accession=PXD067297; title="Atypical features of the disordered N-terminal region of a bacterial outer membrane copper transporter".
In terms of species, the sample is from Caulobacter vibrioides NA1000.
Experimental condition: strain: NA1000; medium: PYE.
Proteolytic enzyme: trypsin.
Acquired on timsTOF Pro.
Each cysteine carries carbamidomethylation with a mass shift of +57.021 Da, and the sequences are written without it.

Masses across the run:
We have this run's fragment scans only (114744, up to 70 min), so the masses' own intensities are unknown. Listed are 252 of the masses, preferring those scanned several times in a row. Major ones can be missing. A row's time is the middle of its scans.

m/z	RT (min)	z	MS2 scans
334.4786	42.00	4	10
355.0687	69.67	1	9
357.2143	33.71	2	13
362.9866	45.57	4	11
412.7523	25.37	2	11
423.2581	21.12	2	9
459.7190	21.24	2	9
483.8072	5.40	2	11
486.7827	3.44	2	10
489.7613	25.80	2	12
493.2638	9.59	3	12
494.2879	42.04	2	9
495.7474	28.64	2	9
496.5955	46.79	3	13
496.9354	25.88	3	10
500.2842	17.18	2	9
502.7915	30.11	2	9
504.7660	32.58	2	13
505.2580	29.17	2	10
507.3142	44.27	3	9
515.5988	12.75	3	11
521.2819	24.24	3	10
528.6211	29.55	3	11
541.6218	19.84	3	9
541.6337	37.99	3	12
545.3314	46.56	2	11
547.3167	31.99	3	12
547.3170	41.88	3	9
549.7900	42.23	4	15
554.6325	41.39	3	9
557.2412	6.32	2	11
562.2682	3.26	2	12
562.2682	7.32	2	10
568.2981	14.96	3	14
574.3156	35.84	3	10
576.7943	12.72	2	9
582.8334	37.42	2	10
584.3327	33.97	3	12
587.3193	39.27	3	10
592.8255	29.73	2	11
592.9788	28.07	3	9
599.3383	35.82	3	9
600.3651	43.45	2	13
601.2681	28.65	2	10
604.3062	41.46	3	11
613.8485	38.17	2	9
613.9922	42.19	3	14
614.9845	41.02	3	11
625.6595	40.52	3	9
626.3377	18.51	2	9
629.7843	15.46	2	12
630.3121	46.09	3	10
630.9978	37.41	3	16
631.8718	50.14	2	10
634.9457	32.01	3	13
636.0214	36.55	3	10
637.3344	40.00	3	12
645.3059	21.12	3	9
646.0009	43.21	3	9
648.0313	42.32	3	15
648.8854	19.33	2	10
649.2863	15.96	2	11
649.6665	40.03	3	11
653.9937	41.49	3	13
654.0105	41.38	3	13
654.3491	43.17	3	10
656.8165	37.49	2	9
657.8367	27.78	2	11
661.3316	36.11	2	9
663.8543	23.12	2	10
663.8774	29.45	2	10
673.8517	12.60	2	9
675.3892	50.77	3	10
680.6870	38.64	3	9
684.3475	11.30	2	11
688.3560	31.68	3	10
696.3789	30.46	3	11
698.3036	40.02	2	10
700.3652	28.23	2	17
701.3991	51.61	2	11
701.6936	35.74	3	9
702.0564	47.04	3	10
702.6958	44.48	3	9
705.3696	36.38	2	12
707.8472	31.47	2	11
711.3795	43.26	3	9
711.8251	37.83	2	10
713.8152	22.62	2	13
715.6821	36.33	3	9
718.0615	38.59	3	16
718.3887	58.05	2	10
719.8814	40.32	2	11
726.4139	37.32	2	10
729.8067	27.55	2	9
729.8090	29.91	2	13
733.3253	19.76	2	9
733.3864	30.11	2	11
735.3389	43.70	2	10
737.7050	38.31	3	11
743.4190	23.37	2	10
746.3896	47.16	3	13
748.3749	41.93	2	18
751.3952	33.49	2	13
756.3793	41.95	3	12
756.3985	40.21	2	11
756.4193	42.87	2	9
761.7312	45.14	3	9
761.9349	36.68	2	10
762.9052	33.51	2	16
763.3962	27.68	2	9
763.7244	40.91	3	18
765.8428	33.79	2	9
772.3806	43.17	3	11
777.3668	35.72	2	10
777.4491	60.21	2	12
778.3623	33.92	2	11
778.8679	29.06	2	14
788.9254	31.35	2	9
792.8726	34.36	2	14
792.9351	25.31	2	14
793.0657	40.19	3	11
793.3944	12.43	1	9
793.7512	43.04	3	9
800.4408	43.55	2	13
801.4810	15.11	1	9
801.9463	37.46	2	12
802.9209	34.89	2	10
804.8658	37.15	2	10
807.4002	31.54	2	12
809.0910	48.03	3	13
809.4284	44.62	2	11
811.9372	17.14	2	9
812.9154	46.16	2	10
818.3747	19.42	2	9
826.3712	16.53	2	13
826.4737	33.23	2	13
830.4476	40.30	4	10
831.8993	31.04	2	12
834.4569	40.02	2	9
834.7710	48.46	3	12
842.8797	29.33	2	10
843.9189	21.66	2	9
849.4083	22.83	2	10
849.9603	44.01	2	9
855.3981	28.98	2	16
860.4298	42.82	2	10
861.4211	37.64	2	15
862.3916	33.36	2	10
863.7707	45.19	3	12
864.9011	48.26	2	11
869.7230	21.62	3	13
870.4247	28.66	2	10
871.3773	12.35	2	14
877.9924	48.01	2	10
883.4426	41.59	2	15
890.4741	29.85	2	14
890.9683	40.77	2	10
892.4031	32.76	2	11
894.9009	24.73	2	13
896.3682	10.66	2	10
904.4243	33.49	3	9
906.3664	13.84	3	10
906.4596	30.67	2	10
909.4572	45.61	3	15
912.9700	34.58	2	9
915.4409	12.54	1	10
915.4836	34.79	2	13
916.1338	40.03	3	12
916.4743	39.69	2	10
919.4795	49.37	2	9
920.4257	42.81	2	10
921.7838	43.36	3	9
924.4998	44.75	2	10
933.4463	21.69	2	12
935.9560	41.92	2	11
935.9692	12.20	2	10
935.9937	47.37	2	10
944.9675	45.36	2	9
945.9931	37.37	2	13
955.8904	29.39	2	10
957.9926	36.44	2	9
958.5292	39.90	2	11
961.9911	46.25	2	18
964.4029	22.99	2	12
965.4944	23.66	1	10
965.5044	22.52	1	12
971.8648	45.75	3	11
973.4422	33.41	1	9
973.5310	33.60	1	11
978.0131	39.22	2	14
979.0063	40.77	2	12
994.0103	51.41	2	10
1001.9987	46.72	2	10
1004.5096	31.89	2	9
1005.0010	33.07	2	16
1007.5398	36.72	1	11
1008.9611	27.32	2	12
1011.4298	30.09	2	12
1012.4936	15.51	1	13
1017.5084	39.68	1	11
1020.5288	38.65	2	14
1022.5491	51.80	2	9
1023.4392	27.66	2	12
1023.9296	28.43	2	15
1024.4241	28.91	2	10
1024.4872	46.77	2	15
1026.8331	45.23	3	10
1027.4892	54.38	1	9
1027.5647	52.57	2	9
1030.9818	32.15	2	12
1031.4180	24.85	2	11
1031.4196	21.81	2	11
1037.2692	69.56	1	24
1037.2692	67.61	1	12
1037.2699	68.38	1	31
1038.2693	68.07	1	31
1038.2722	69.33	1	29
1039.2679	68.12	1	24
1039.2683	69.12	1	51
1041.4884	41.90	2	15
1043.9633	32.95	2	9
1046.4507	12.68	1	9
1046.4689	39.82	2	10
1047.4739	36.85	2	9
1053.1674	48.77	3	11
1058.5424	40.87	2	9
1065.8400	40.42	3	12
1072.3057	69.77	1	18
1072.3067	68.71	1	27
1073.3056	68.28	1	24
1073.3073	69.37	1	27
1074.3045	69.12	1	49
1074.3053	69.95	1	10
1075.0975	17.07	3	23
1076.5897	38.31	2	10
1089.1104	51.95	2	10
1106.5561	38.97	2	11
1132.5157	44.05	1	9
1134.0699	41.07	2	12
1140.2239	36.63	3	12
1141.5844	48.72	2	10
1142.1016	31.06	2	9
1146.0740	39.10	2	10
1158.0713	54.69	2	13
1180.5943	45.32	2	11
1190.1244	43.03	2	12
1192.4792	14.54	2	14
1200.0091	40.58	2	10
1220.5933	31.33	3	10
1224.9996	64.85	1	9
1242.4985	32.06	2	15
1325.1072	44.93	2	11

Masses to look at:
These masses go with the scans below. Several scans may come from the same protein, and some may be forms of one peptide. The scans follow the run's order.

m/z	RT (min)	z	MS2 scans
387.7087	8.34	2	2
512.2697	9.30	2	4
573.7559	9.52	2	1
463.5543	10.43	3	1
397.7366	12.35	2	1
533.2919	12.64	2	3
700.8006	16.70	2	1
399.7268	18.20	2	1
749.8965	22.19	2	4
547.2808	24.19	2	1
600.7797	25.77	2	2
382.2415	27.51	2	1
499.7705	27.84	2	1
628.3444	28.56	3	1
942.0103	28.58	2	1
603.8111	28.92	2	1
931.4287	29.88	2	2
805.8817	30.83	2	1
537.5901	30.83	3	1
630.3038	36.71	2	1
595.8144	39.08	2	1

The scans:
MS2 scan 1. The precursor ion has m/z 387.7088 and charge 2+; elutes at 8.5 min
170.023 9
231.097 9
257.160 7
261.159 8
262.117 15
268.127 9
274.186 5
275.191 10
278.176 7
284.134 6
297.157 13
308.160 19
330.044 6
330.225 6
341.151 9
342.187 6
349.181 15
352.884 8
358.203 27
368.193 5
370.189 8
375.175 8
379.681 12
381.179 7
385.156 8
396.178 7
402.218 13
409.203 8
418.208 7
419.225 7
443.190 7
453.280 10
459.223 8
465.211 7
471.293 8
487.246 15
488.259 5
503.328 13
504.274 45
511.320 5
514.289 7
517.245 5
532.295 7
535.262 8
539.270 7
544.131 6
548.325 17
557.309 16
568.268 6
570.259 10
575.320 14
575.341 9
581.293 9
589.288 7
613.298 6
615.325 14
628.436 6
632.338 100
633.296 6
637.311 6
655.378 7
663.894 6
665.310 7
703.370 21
Peak labels: y2 +VR (274.186); y4 +TE (504.274); y5 +A (575.320); y6 +G (632.338); y7 +A (703.370); y2-NH3 (257.160); y4-NH3 (487.246); y5-H2O (557.309); y6-NH3 2+ (308.160)
Candidate: AAGATEVR
Certainty: 95%
Other contenders: none close
Source protein: Release factor glutamine methyltransferase (prmC, Q9A9T7)

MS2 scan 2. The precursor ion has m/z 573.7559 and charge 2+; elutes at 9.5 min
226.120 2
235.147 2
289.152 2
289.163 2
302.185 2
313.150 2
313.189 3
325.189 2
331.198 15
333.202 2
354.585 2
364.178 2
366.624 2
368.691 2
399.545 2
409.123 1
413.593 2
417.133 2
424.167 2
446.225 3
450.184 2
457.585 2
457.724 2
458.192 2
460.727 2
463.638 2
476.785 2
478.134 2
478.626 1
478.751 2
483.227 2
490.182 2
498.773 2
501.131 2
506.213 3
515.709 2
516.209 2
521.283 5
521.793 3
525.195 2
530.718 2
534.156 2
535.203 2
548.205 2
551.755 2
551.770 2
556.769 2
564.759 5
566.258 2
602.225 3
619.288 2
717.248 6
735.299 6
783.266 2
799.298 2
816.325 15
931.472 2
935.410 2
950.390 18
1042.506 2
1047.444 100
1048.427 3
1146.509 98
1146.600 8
Peak labels: y3 +PSK (331.198); y4 +D (446.225); y6 +CE (735.299); y8 +SQ (950.390); y9 +P (1047.444); b7 (816.325); y3-H2O (313.189); y9-NH3 2+ (515.709); b7-NH3 (799.298); prec-H2O 2+ (564.759); prec (1146.509); internal-PSQ (313.150); internal-PSQCE (602.225); internal-PSQCED (717.248); y9-NH3 2+ M+1 (516.209)
Candidate: VPSQCEDPSK
Certainty: 99%
Other contenders: none close
Source protein: Uncharacterized protein (CCNA_00478, A0A0H3C6Y3)

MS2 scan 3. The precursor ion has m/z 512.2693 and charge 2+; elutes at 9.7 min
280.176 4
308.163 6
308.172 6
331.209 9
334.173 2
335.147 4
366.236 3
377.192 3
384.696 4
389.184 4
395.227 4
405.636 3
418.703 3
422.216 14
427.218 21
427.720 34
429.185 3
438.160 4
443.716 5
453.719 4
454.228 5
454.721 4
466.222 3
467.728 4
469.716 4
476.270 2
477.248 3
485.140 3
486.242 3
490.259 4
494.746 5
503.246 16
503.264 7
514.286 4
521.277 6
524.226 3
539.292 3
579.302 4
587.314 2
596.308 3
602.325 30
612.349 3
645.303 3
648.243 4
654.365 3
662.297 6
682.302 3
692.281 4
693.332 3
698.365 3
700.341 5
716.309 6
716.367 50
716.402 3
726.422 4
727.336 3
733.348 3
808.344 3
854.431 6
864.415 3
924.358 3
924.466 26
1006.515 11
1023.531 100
Peak labels: y3 +GVR (331.209); y5 +GD (503.264); y6 +V (602.325); y7 +N (716.367); y8 2+ +H (427.218); y9 +A (924.466); b3 +VAH (308.172); b4 +N (422.216); b7 +VGD (693.332); y7-H2O (698.365); y8-NH3 2+ (418.703); y9-NH3 2+ (454.228); a3 (280.176); prec (1023.531)
Candidate: VAHNVGDGVR
Certainty: 99%
Other contenders: none close
Source protein: DUF1287 domain-containing protein (CCNA_01443, A0A0H3C837)

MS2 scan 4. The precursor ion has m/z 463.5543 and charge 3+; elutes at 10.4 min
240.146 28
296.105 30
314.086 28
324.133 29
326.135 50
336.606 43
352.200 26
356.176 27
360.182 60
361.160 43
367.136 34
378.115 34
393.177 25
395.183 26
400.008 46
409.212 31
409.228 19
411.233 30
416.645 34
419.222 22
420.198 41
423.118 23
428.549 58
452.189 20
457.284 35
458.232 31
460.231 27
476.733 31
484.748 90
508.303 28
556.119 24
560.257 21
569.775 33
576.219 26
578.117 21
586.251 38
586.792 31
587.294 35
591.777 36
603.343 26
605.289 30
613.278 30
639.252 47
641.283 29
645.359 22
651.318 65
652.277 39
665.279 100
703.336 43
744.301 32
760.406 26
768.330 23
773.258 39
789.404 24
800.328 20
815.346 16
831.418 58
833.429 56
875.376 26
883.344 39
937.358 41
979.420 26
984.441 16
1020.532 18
Peak labels: y3 +HPR (409.228); y4 +V (508.303); y5 +H (645.359); y7 +AD (831.418); y8 2+ +H (484.748); y10 2+ +GF (586.792); y11 2+ +E (651.318); b7 (744.301); y10 2+ M+1 (587.294)
Candidate: SEGFHADHVHPR
Certainty: 99%
Other contenders: none close
Source protein: Tetratricopeptide repeat-containing 2OG-Fe(II) oxygenase (CCNA_02909, A0A0H3CAZ9)

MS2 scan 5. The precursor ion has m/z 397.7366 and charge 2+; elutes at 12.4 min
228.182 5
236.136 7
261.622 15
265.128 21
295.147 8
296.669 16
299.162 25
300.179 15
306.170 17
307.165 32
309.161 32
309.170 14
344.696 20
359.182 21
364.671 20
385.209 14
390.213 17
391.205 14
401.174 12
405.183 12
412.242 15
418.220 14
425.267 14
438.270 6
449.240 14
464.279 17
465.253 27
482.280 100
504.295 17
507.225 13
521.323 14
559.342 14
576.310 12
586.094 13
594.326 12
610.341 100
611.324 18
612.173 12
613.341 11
Peak labels: y3 +LHR (425.267); y4 +G (482.280); y5 +Q (610.341); y2-NH3 (295.147); y4-NH3 (465.253)
Candidate: ALQGLHR
Certainty: 90%
Other contenders: none close
Source protein: Tetratricopeptide repeat-containing 2OG-Fe(II) oxygenase (CCNA_02909, A0A0H3CAZ9)

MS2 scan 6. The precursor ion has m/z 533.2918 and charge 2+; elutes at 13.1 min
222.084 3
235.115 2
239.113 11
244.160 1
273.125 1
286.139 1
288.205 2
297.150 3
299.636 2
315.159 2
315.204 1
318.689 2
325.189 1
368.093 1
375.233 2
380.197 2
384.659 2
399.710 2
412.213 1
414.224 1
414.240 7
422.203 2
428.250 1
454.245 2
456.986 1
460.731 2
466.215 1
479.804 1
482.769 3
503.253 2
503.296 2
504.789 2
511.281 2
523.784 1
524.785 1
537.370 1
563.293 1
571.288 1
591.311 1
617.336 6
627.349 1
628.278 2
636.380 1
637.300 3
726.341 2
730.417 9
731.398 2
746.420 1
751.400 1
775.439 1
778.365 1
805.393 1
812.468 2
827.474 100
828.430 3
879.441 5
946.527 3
Peak labels: y2 +LR (288.205); y3 +S (375.233); y4 +Q (503.296); y5 +N (617.336); y6 +L (730.417); y7 +P (827.474); y7 2+ (414.240); y8 2+ +H (482.769); b2 +TH (239.113); b5 +PLN (563.293); y8-H2O (946.527); prec-NH3 2+ (524.785); internal-PLN (325.189)
Candidate: THPLNQSLR
Certainty: 99%
Other contenders: none close
Source protein: Tetratricopeptide repeat-containing 2OG-Fe(II) oxygenase (CCNA_02909, A0A0H3CAZ9)

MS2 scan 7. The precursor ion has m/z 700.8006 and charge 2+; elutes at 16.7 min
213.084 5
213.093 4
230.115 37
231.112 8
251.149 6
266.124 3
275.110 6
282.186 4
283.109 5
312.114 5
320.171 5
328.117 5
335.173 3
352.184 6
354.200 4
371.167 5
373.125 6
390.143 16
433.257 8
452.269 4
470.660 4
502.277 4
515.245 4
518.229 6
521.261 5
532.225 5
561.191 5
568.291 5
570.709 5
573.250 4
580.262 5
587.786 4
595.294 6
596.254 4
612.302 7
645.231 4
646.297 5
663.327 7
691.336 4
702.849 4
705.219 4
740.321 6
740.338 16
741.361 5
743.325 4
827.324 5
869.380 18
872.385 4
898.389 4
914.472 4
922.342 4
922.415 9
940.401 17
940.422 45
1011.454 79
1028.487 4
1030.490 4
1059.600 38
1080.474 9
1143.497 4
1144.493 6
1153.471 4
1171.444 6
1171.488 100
Peak labels: y2 +PN (230.115); y3 +C (390.143); y5 +AA (532.225); b2 +LH (251.149); b6 (740.338); b7 +E (869.380); b8 +A (940.422); b9 +A (1011.454); b10 +C (1171.488); y2-NH3 (213.084); b4-H2O (433.257); b8-H2O (922.415); b10-H2O (1153.471); a10 (1143.497)
Candidate: LHTVCEEAACPN
Certainty: 99%
Other contenders: none close
Source protein: Lipoyl synthase (lipA, B8GW82)

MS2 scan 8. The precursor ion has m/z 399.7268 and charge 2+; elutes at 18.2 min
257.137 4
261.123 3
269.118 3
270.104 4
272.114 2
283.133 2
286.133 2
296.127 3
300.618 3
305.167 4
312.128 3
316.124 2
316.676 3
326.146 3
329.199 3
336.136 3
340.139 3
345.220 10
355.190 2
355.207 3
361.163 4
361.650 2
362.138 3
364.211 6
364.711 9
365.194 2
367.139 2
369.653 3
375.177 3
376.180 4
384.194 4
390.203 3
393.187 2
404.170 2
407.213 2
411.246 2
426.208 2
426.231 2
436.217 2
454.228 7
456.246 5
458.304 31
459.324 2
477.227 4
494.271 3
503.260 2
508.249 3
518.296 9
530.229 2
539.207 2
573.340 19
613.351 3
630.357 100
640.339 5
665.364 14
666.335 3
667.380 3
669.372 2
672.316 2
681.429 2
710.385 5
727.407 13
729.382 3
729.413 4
Peak labels: y3 +AVR (345.220); y4 +L (458.304); y5 +D (573.340); y6 +G (630.357); y7 +P (727.407); y7 2+ (364.211); b5 (454.228); y7-NH3 (710.385); y7-H2O 2+ (355.207); b5-H2O (436.217); a5 (426.231)
Candidate: APGDLAVR
Certainty: 99%
Other contenders: none close
Source protein: Tetratricopeptide repeat-containing 2OG-Fe(II) oxygenase (CCNA_02909, A0A0H3CAZ9)

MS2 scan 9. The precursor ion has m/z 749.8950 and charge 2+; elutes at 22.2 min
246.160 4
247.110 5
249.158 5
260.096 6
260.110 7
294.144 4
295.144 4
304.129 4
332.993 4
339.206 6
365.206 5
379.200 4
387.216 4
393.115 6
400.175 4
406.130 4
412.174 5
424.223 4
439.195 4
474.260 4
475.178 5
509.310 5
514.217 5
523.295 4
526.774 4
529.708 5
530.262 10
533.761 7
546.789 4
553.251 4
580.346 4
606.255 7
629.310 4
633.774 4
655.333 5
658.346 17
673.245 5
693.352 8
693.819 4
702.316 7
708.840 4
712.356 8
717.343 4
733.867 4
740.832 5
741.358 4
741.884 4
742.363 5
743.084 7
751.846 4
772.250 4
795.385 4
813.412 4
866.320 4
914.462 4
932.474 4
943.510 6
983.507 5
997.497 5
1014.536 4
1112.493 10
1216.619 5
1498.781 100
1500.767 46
Peak labels: y2 +AR (246.160); y4 +ID (474.260); y6 +PS (658.346); y9 +IDQ (1014.536); y12 2+ +DAG (629.310); y13 2+ +K (693.352); y9-NH3 (997.497); b3-H2O (339.206); b6-H2O (580.346); prec (1498.781)
Candidate: LKDAGIDQPSIDAR
Certainty: 90%
Other contenders: none close
Source protein: Release factor glutamine methyltransferase (prmC, Q9A9T7)

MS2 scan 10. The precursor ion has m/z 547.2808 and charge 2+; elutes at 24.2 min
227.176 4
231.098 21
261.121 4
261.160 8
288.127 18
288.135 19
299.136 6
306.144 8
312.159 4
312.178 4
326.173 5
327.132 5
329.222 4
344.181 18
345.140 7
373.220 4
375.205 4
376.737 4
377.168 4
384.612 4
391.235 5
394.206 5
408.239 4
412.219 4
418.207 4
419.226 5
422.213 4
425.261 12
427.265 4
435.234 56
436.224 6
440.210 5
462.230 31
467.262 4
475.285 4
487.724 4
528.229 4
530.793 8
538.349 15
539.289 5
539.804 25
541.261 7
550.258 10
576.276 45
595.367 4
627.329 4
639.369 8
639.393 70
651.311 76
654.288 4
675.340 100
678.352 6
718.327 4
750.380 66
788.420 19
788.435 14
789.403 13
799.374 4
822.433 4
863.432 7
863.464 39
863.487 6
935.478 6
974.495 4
Peak labels: y3 +PYR (435.234); y4 +D (550.258); y5 +T (651.311); y6 +V (750.380); y7 +I (863.464); b2 +TE (231.098); b3 +I (344.181); y3-NH3 (418.207); y8-H2O (974.495); b3-H2O (326.173)
Candidate: TEIVTDPYR
Certainty: 99%
Other contenders: none close
Source protein: Release factor glutamine methyltransferase (prmC, Q9A9T7)
Probable second peptide in the scan: GTFIVNGTER, 2+, precursor 547.28. Ions: b3 (306.144); b4 (419.226); y4 (462.230); y5 (576.276); y6 (675.340)

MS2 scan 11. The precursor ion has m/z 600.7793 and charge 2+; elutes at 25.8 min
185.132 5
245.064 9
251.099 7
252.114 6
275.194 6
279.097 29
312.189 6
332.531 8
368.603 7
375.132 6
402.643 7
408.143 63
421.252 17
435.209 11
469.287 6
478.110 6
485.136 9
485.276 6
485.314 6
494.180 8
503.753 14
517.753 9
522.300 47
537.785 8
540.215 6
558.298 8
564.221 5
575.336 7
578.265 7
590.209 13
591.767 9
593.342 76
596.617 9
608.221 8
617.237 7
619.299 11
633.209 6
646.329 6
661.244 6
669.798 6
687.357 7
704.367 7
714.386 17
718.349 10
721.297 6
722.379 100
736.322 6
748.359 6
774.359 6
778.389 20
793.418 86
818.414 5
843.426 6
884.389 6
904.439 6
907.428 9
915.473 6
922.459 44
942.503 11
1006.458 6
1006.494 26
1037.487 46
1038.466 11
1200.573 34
Peak labels: y3 +FVR (421.252); y4 +T (522.300); y5 +A (593.342); y6 +E (722.379); y7 +A (793.418); y8 +E (922.459); y9 +D (1037.487); b2 +YD (279.097); b3 +E (408.143); b5 +AE (608.221); y5-H2O (575.336); y6-H2O (704.367); y8-H2O (904.439); b5-H2O (590.209); b6-H2O (661.244); a2 (251.099); prec-H2O 2+ (591.767)
Candidate: YDEAEATFVR
Certainty: 99%
Other contenders: none close
Source protein: Tetratricopeptide repeat-containing 2OG-Fe(II) oxygenase (CCNA_02909, A0A0H3CAZ9)

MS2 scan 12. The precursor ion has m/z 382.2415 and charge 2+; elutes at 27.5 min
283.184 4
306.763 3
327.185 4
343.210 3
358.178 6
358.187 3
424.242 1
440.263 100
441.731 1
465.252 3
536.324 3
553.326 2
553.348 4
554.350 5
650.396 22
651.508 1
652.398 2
Peak labels: y3 +APR (343.210); y4 +P (440.263); y5 +L (553.348); y6 +P (650.396); y5-NH3 (536.324)
Candidate: LPLPAPR
Certainty: 90%
Other contenders: none close
Source protein: DUF1287 domain-containing protein (CCNA_01443, A0A0H3C837)

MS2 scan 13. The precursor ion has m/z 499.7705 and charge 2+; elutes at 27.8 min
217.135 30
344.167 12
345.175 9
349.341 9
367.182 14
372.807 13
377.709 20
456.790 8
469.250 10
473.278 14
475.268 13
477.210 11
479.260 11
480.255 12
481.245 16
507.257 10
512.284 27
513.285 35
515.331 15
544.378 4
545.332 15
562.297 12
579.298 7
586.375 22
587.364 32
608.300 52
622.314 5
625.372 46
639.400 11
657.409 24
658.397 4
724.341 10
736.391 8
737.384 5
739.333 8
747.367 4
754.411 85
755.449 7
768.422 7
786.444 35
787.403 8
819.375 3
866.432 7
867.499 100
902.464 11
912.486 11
Peak labels: y4 (512.284); y5 +L (625.372); y6 +E (754.411); y6 2+ (377.709); y7 +L (867.499); y6-H2O (736.391); y6-NH3 (737.384); b4-H2O (469.250); a2 (217.135); internal-LHDL (479.260)
Candidate: MLELHDLK
Certainty: 99%
Other contenders: none close
Source protein: Tetratricopeptide repeat-containing 2OG-Fe(II) oxygenase (CCNA_02909, A0A0H3CAZ9)

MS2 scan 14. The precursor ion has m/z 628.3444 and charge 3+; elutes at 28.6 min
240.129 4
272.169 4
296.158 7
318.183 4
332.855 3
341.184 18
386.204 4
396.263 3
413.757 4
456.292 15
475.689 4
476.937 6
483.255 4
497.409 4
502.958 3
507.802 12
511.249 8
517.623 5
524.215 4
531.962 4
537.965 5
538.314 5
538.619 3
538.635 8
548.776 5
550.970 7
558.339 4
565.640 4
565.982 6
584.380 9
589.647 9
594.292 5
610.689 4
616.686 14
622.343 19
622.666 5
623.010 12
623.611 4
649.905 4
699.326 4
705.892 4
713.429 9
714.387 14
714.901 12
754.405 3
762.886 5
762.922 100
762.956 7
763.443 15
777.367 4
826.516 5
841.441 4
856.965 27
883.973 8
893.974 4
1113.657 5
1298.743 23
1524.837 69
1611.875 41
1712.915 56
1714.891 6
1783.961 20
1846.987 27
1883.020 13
Peak labels: y4 (456.292); y5 +K (584.380); y6 +E (713.429); y7 +I (826.516); y7 2+ (413.757); y9 2+ +TS (507.802); y10 +V (1113.657); y12 +GQ (1298.743); y13 2+ +E (714.387); y14 +P (1524.837); y14 2+ (762.922); y15 +S (1611.875); y15 3+ (537.965); y16 +T (1712.915); y16 2+ (856.965); y17 +A (1783.961); b15 2+ (762.886); y13-NH3 2+ (705.892); y14-NH3 2+ (754.405); y17-NH3 2+ (883.973); b4-H2O (341.184); prec-H2O 3+ (622.343); prec-NH3 3+ (622.666); prec (1883.020); internal-GQVT (386.204); internal-PEGQV (511.249)
Candidate: VATSPEGQVTSIEKPLAR
Certainty: 99%
Other contenders: none close
Source protein: Uncharacterized protein (CCNA_00478, A0A0H3C6Y3)

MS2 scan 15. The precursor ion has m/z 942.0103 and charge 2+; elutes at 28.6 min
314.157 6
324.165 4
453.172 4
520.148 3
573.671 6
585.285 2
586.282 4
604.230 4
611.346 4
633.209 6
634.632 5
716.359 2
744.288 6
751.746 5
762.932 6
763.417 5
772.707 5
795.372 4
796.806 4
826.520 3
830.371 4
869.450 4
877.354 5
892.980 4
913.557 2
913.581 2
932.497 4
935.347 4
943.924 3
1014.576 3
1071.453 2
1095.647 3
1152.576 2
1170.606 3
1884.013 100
Peak labels: y7 (826.520); y8 +S (913.557); y9 +T (1014.576); y14 2+ (762.932); b6 (585.285); b9 +GQV (869.450); b12 +TSI (1170.606); y10-H2O (1095.647); b12-H2O (1152.576)
Candidate: VATSPEGQVTSIEKPLAR
Certainty: 90%
Other contenders: none close
Source protein: Uncharacterized protein (CCNA_00478, A0A0H3C6Y3)

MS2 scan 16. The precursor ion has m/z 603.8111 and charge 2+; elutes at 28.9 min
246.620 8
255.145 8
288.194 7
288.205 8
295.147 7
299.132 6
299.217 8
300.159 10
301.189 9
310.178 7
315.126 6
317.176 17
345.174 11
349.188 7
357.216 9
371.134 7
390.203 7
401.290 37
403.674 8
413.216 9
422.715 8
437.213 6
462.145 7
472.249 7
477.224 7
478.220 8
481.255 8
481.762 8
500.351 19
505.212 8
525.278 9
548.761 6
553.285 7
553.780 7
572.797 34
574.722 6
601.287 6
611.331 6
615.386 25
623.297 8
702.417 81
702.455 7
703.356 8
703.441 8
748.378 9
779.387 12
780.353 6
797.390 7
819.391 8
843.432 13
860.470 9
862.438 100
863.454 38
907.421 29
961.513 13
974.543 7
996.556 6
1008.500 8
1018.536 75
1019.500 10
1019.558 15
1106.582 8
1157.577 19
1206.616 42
Peak labels: y2 +IR (288.205); y3 +L (401.290); y4 +V (500.351); y5 +D (615.386); y6 +S (702.417); y7 +C (862.438); y8 +V (961.513); y8 2+ (481.255); y9 +G (1018.536); y10 2+ +S (553.285); b4 (345.174); b5 +C (505.212); y7-H2O 2+ (422.715); y8-H2O 2+ (472.249); prec (1206.616)
Candidate: TSGVCSDVLIR
Certainty: 99%
Other contenders: none close
Source protein: DUF1287 domain-containing protein (CCNA_01443, A0A0H3C837)

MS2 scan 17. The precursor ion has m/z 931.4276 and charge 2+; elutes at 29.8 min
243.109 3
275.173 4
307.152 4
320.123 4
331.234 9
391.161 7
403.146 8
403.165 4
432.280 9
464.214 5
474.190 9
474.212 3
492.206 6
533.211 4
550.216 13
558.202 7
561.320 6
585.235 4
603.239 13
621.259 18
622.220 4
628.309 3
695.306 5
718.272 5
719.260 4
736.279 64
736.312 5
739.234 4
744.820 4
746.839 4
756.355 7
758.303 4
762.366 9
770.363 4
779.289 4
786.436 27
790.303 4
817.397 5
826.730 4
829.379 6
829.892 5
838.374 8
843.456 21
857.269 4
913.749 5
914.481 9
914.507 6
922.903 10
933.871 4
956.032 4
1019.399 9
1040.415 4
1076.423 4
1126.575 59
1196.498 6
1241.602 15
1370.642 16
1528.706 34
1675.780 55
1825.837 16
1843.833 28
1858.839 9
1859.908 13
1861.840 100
Peak labels: y3 +ALK (331.234); y4 +T (432.280); y5 +E (561.320); y7 +PQ (786.436); y8 +G (843.456); y9 +A (914.507); y11 +PD (1126.575); y12 +D (1241.602); y13 +E (1370.642); y15 +GT (1528.706); y16 +F (1675.780); b4 (391.161); b5 +T (492.206); b6 +E (621.259); b7 +D (736.279); b10 +PDA (1019.399); b11 +G (1076.423); y15-NH3 2+ (756.355); y16-H2O 2+ (829.379); y16-NH3 2+ (829.892); b6-H2O (603.239); b7-H2O (718.272); a5 (464.214); prec-NH3 2+ (922.903); prec (1861.840); internal-GTED (403.146)
Candidate: DAFGTEDPDAGPQETALK
Certainty: 99%
Other contenders: none close
Source protein: Uncharacterized protein (CCNA_00478, A0A0H3C6Y3)

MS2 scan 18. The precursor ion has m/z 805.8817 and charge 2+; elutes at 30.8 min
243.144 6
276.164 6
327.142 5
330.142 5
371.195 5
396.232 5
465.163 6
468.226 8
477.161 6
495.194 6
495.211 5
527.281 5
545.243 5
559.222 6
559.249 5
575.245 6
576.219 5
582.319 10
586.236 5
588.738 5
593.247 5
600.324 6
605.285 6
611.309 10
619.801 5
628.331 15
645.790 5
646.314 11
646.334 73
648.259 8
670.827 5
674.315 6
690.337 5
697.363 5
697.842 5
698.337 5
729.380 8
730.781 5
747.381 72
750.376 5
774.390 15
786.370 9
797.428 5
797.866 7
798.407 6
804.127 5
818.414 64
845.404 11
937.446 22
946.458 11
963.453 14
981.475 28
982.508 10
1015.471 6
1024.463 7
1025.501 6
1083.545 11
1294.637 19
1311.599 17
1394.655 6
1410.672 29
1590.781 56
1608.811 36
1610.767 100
Peak labels: y8 (937.446); y9 +S (1024.463); y11 2+ +LT (619.801); b6 (674.315); b4-H2O (468.226)
Candidate: EWGLTSPDANIDHR
Certainty: 60%
Other contenders: none close
Source protein: DUF1287 domain-containing protein (CCNA_01443, A0A0H3C837), if the peptide is right

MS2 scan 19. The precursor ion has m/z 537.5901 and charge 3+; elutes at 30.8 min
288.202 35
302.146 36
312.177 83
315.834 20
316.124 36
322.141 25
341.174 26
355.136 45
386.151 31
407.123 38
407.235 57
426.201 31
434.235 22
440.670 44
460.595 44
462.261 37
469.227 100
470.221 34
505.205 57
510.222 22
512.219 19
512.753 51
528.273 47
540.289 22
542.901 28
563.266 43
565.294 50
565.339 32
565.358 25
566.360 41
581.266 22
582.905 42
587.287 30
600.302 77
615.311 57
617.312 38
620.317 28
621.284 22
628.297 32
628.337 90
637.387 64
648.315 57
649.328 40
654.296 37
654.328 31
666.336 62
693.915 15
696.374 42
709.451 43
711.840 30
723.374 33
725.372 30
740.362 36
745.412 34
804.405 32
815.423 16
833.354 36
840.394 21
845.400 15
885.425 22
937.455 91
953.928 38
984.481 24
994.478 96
Peak labels: y2 +HR (312.177); y4 +ID (540.289); y5 +N (654.328); y6 +A (725.372); y7 +D (840.394); y8 +P (937.455); y8 2+ (469.227); y9 2+ +S (512.753); y10 2+ +T (563.266); y12 2+ +GL (648.315); b2 +EW (316.124); b5 +GLT (587.287); b3-H2O (355.136)
Candidate: EWGLTSPDANIDHR
Certainty: 99%
Other contenders: none close
Source protein: DUF1287 domain-containing protein (CCNA_01443, A0A0H3C837)

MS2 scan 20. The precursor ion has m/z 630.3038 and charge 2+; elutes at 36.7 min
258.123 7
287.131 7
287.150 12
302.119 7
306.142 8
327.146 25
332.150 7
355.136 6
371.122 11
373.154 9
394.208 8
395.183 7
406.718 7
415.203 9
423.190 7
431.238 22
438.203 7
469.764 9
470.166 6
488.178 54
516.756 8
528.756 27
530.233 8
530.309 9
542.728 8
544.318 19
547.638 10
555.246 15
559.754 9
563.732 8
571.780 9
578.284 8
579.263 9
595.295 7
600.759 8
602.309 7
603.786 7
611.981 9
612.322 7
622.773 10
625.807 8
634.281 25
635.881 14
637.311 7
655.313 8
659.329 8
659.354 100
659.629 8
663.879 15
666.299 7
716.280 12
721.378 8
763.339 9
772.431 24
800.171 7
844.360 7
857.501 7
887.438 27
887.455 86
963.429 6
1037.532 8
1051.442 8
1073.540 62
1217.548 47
Peak labels: y3 +QQR (431.238); y4 +L (544.318); y5 +D (659.354); y6 +I (772.431); y7 +D (887.455); y8 +W (1073.540); b3 +DAW (373.154); b4 +D (488.178); b6 +ID (716.280); y8-NH3 2+ (528.756); b3-H2O (355.136); b4-H2O (470.166); internal-AW (258.123)
Candidate: DAWDIDLQQR
Certainty: 99%
Other contenders: none close
Source protein: DUF1287 domain-containing protein (CCNA_01443, A0A0H3C837)

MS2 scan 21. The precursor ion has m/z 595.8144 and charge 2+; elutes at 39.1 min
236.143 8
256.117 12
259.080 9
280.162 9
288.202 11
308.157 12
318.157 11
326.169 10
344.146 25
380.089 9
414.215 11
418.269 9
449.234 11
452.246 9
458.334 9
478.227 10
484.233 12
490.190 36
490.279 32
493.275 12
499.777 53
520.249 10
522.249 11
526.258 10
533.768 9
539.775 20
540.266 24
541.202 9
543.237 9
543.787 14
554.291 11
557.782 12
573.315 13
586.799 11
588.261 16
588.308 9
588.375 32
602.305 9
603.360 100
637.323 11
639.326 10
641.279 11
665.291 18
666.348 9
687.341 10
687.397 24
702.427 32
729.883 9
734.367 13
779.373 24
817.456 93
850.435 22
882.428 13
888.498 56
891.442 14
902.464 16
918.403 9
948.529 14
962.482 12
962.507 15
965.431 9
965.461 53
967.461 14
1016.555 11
Peak labels: y2 +LR (288.202); y4 +AM (490.279); y5 +I (603.360); y6 +V (702.427); y7 +D (817.456); y8 +A (888.498); y9 +Q (1016.555); b6 (588.261); y9-H2O 2+ (499.777); y10-NH3 2+ (543.787); prec-H2O 2+ (586.799)
Candidate: SSQADVIAMLR
Certainty: 99%
Other contenders: none close
Source protein: Uncharacterized protein (CCNA_00478, A0A0H3C6Y3)

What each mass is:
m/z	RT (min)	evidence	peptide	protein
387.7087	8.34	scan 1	AAGATEVR	prmC
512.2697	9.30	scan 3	VAHNVGDGVR	DUF1287 domain-containing protein (A0A0H3C837)
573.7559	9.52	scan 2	VPSQCEDPSK	Uncharacterized protein (A0A0H3C6Y3)
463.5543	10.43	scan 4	SEGFHADHVHPR	Tetratricopeptide repeat-containing 2OG-Fe(II) oxygenase (A0A0H3CAZ9)
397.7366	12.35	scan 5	ALQGLHR	Tetratricopeptide repeat-containing 2OG-Fe(II) oxygenase (A0A0H3CAZ9)
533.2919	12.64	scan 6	THPLNQSLR	Tetratricopeptide repeat-containing 2OG-Fe(II) oxygenase (A0A0H3CAZ9)
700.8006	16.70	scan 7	LHTVCEEAACPN	lipA
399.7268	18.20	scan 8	APGDLAVR	Tetratricopeptide repeat-containing 2OG-Fe(II) oxygenase (A0A0H3CAZ9)
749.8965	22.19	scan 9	LKDAGIDQPSIDAR	prmC
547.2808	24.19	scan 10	TEIVTDPYR	prmC
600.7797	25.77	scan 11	YDEAEATFVR	Tetratricopeptide repeat-containing 2OG-Fe(II) oxygenase (A0A0H3CAZ9)
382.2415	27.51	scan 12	LPLPAPR	DUF1287 domain-containing protein (A0A0H3C837)
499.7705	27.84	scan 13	MLELHDLK	Tetratricopeptide repeat-containing 2OG-Fe(II) oxygenase (A0A0H3CAZ9)
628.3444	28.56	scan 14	VATSPEGQVTSIEKPLAR	Uncharacterized protein (A0A0H3C6Y3)
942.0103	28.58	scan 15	VATSPEGQVTSIEKPLAR	Uncharacterized protein (A0A0H3C6Y3)
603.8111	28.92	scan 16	TSGVCSDVLIR	DUF1287 domain-containing protein (A0A0H3C837)
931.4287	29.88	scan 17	DAFGTEDPDAGPQETALK	Uncharacterized protein (A0A0H3C6Y3)
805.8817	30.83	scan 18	EWGLTSPDANIDHR (uncertain)	DUF1287 domain-containing protein (A0A0H3C837), if the peptide is right
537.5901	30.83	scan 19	EWGLTSPDANIDHR	DUF1287 domain-containing protein (A0A0H3C837)
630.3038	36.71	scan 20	DAWDIDLQQR	DUF1287 domain-containing protein (A0A0H3C837)
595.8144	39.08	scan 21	SSQADVIAMLR	Uncharacterized protein (A0A0H3C6Y3)

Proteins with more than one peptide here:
- Scans 1, 9 and 10: 3 peptides of Release factor glutamine methyltransferase (prmC, Q9A9T7). These scans cover residues 16-29, 41-49 and 259-266 of its 289 residues.
- Scans 2, 14, 15, 17 and 21: 4 peptides of Uncharacterized protein (CCNA_00478, A0A0H3C6Y3). These scans cover residues 62-71, 148-165 and 199-227 of its 245 residues.
- Scans 3, 12, 16, 19 and 20: 5 peptides of DUF1287 domain-containing protein (CCNA_01443, A0A0H3C837). These scans cover residues 67-77, 81-90, 107-120, 136-142 and 181-190 of its 210 residues. Scan 18 may belong here too.
- Scans 4, 5, 6, 8, 11 and 13: 6 peptides of Tetratricopeptide repeat-containing 2OG-Fe(II) oxygenase (CCNA_02909, A0A0H3CAZ9). These scans cover residues 113-129, 203-210, 328-344 and 405-416 of its 497 residues.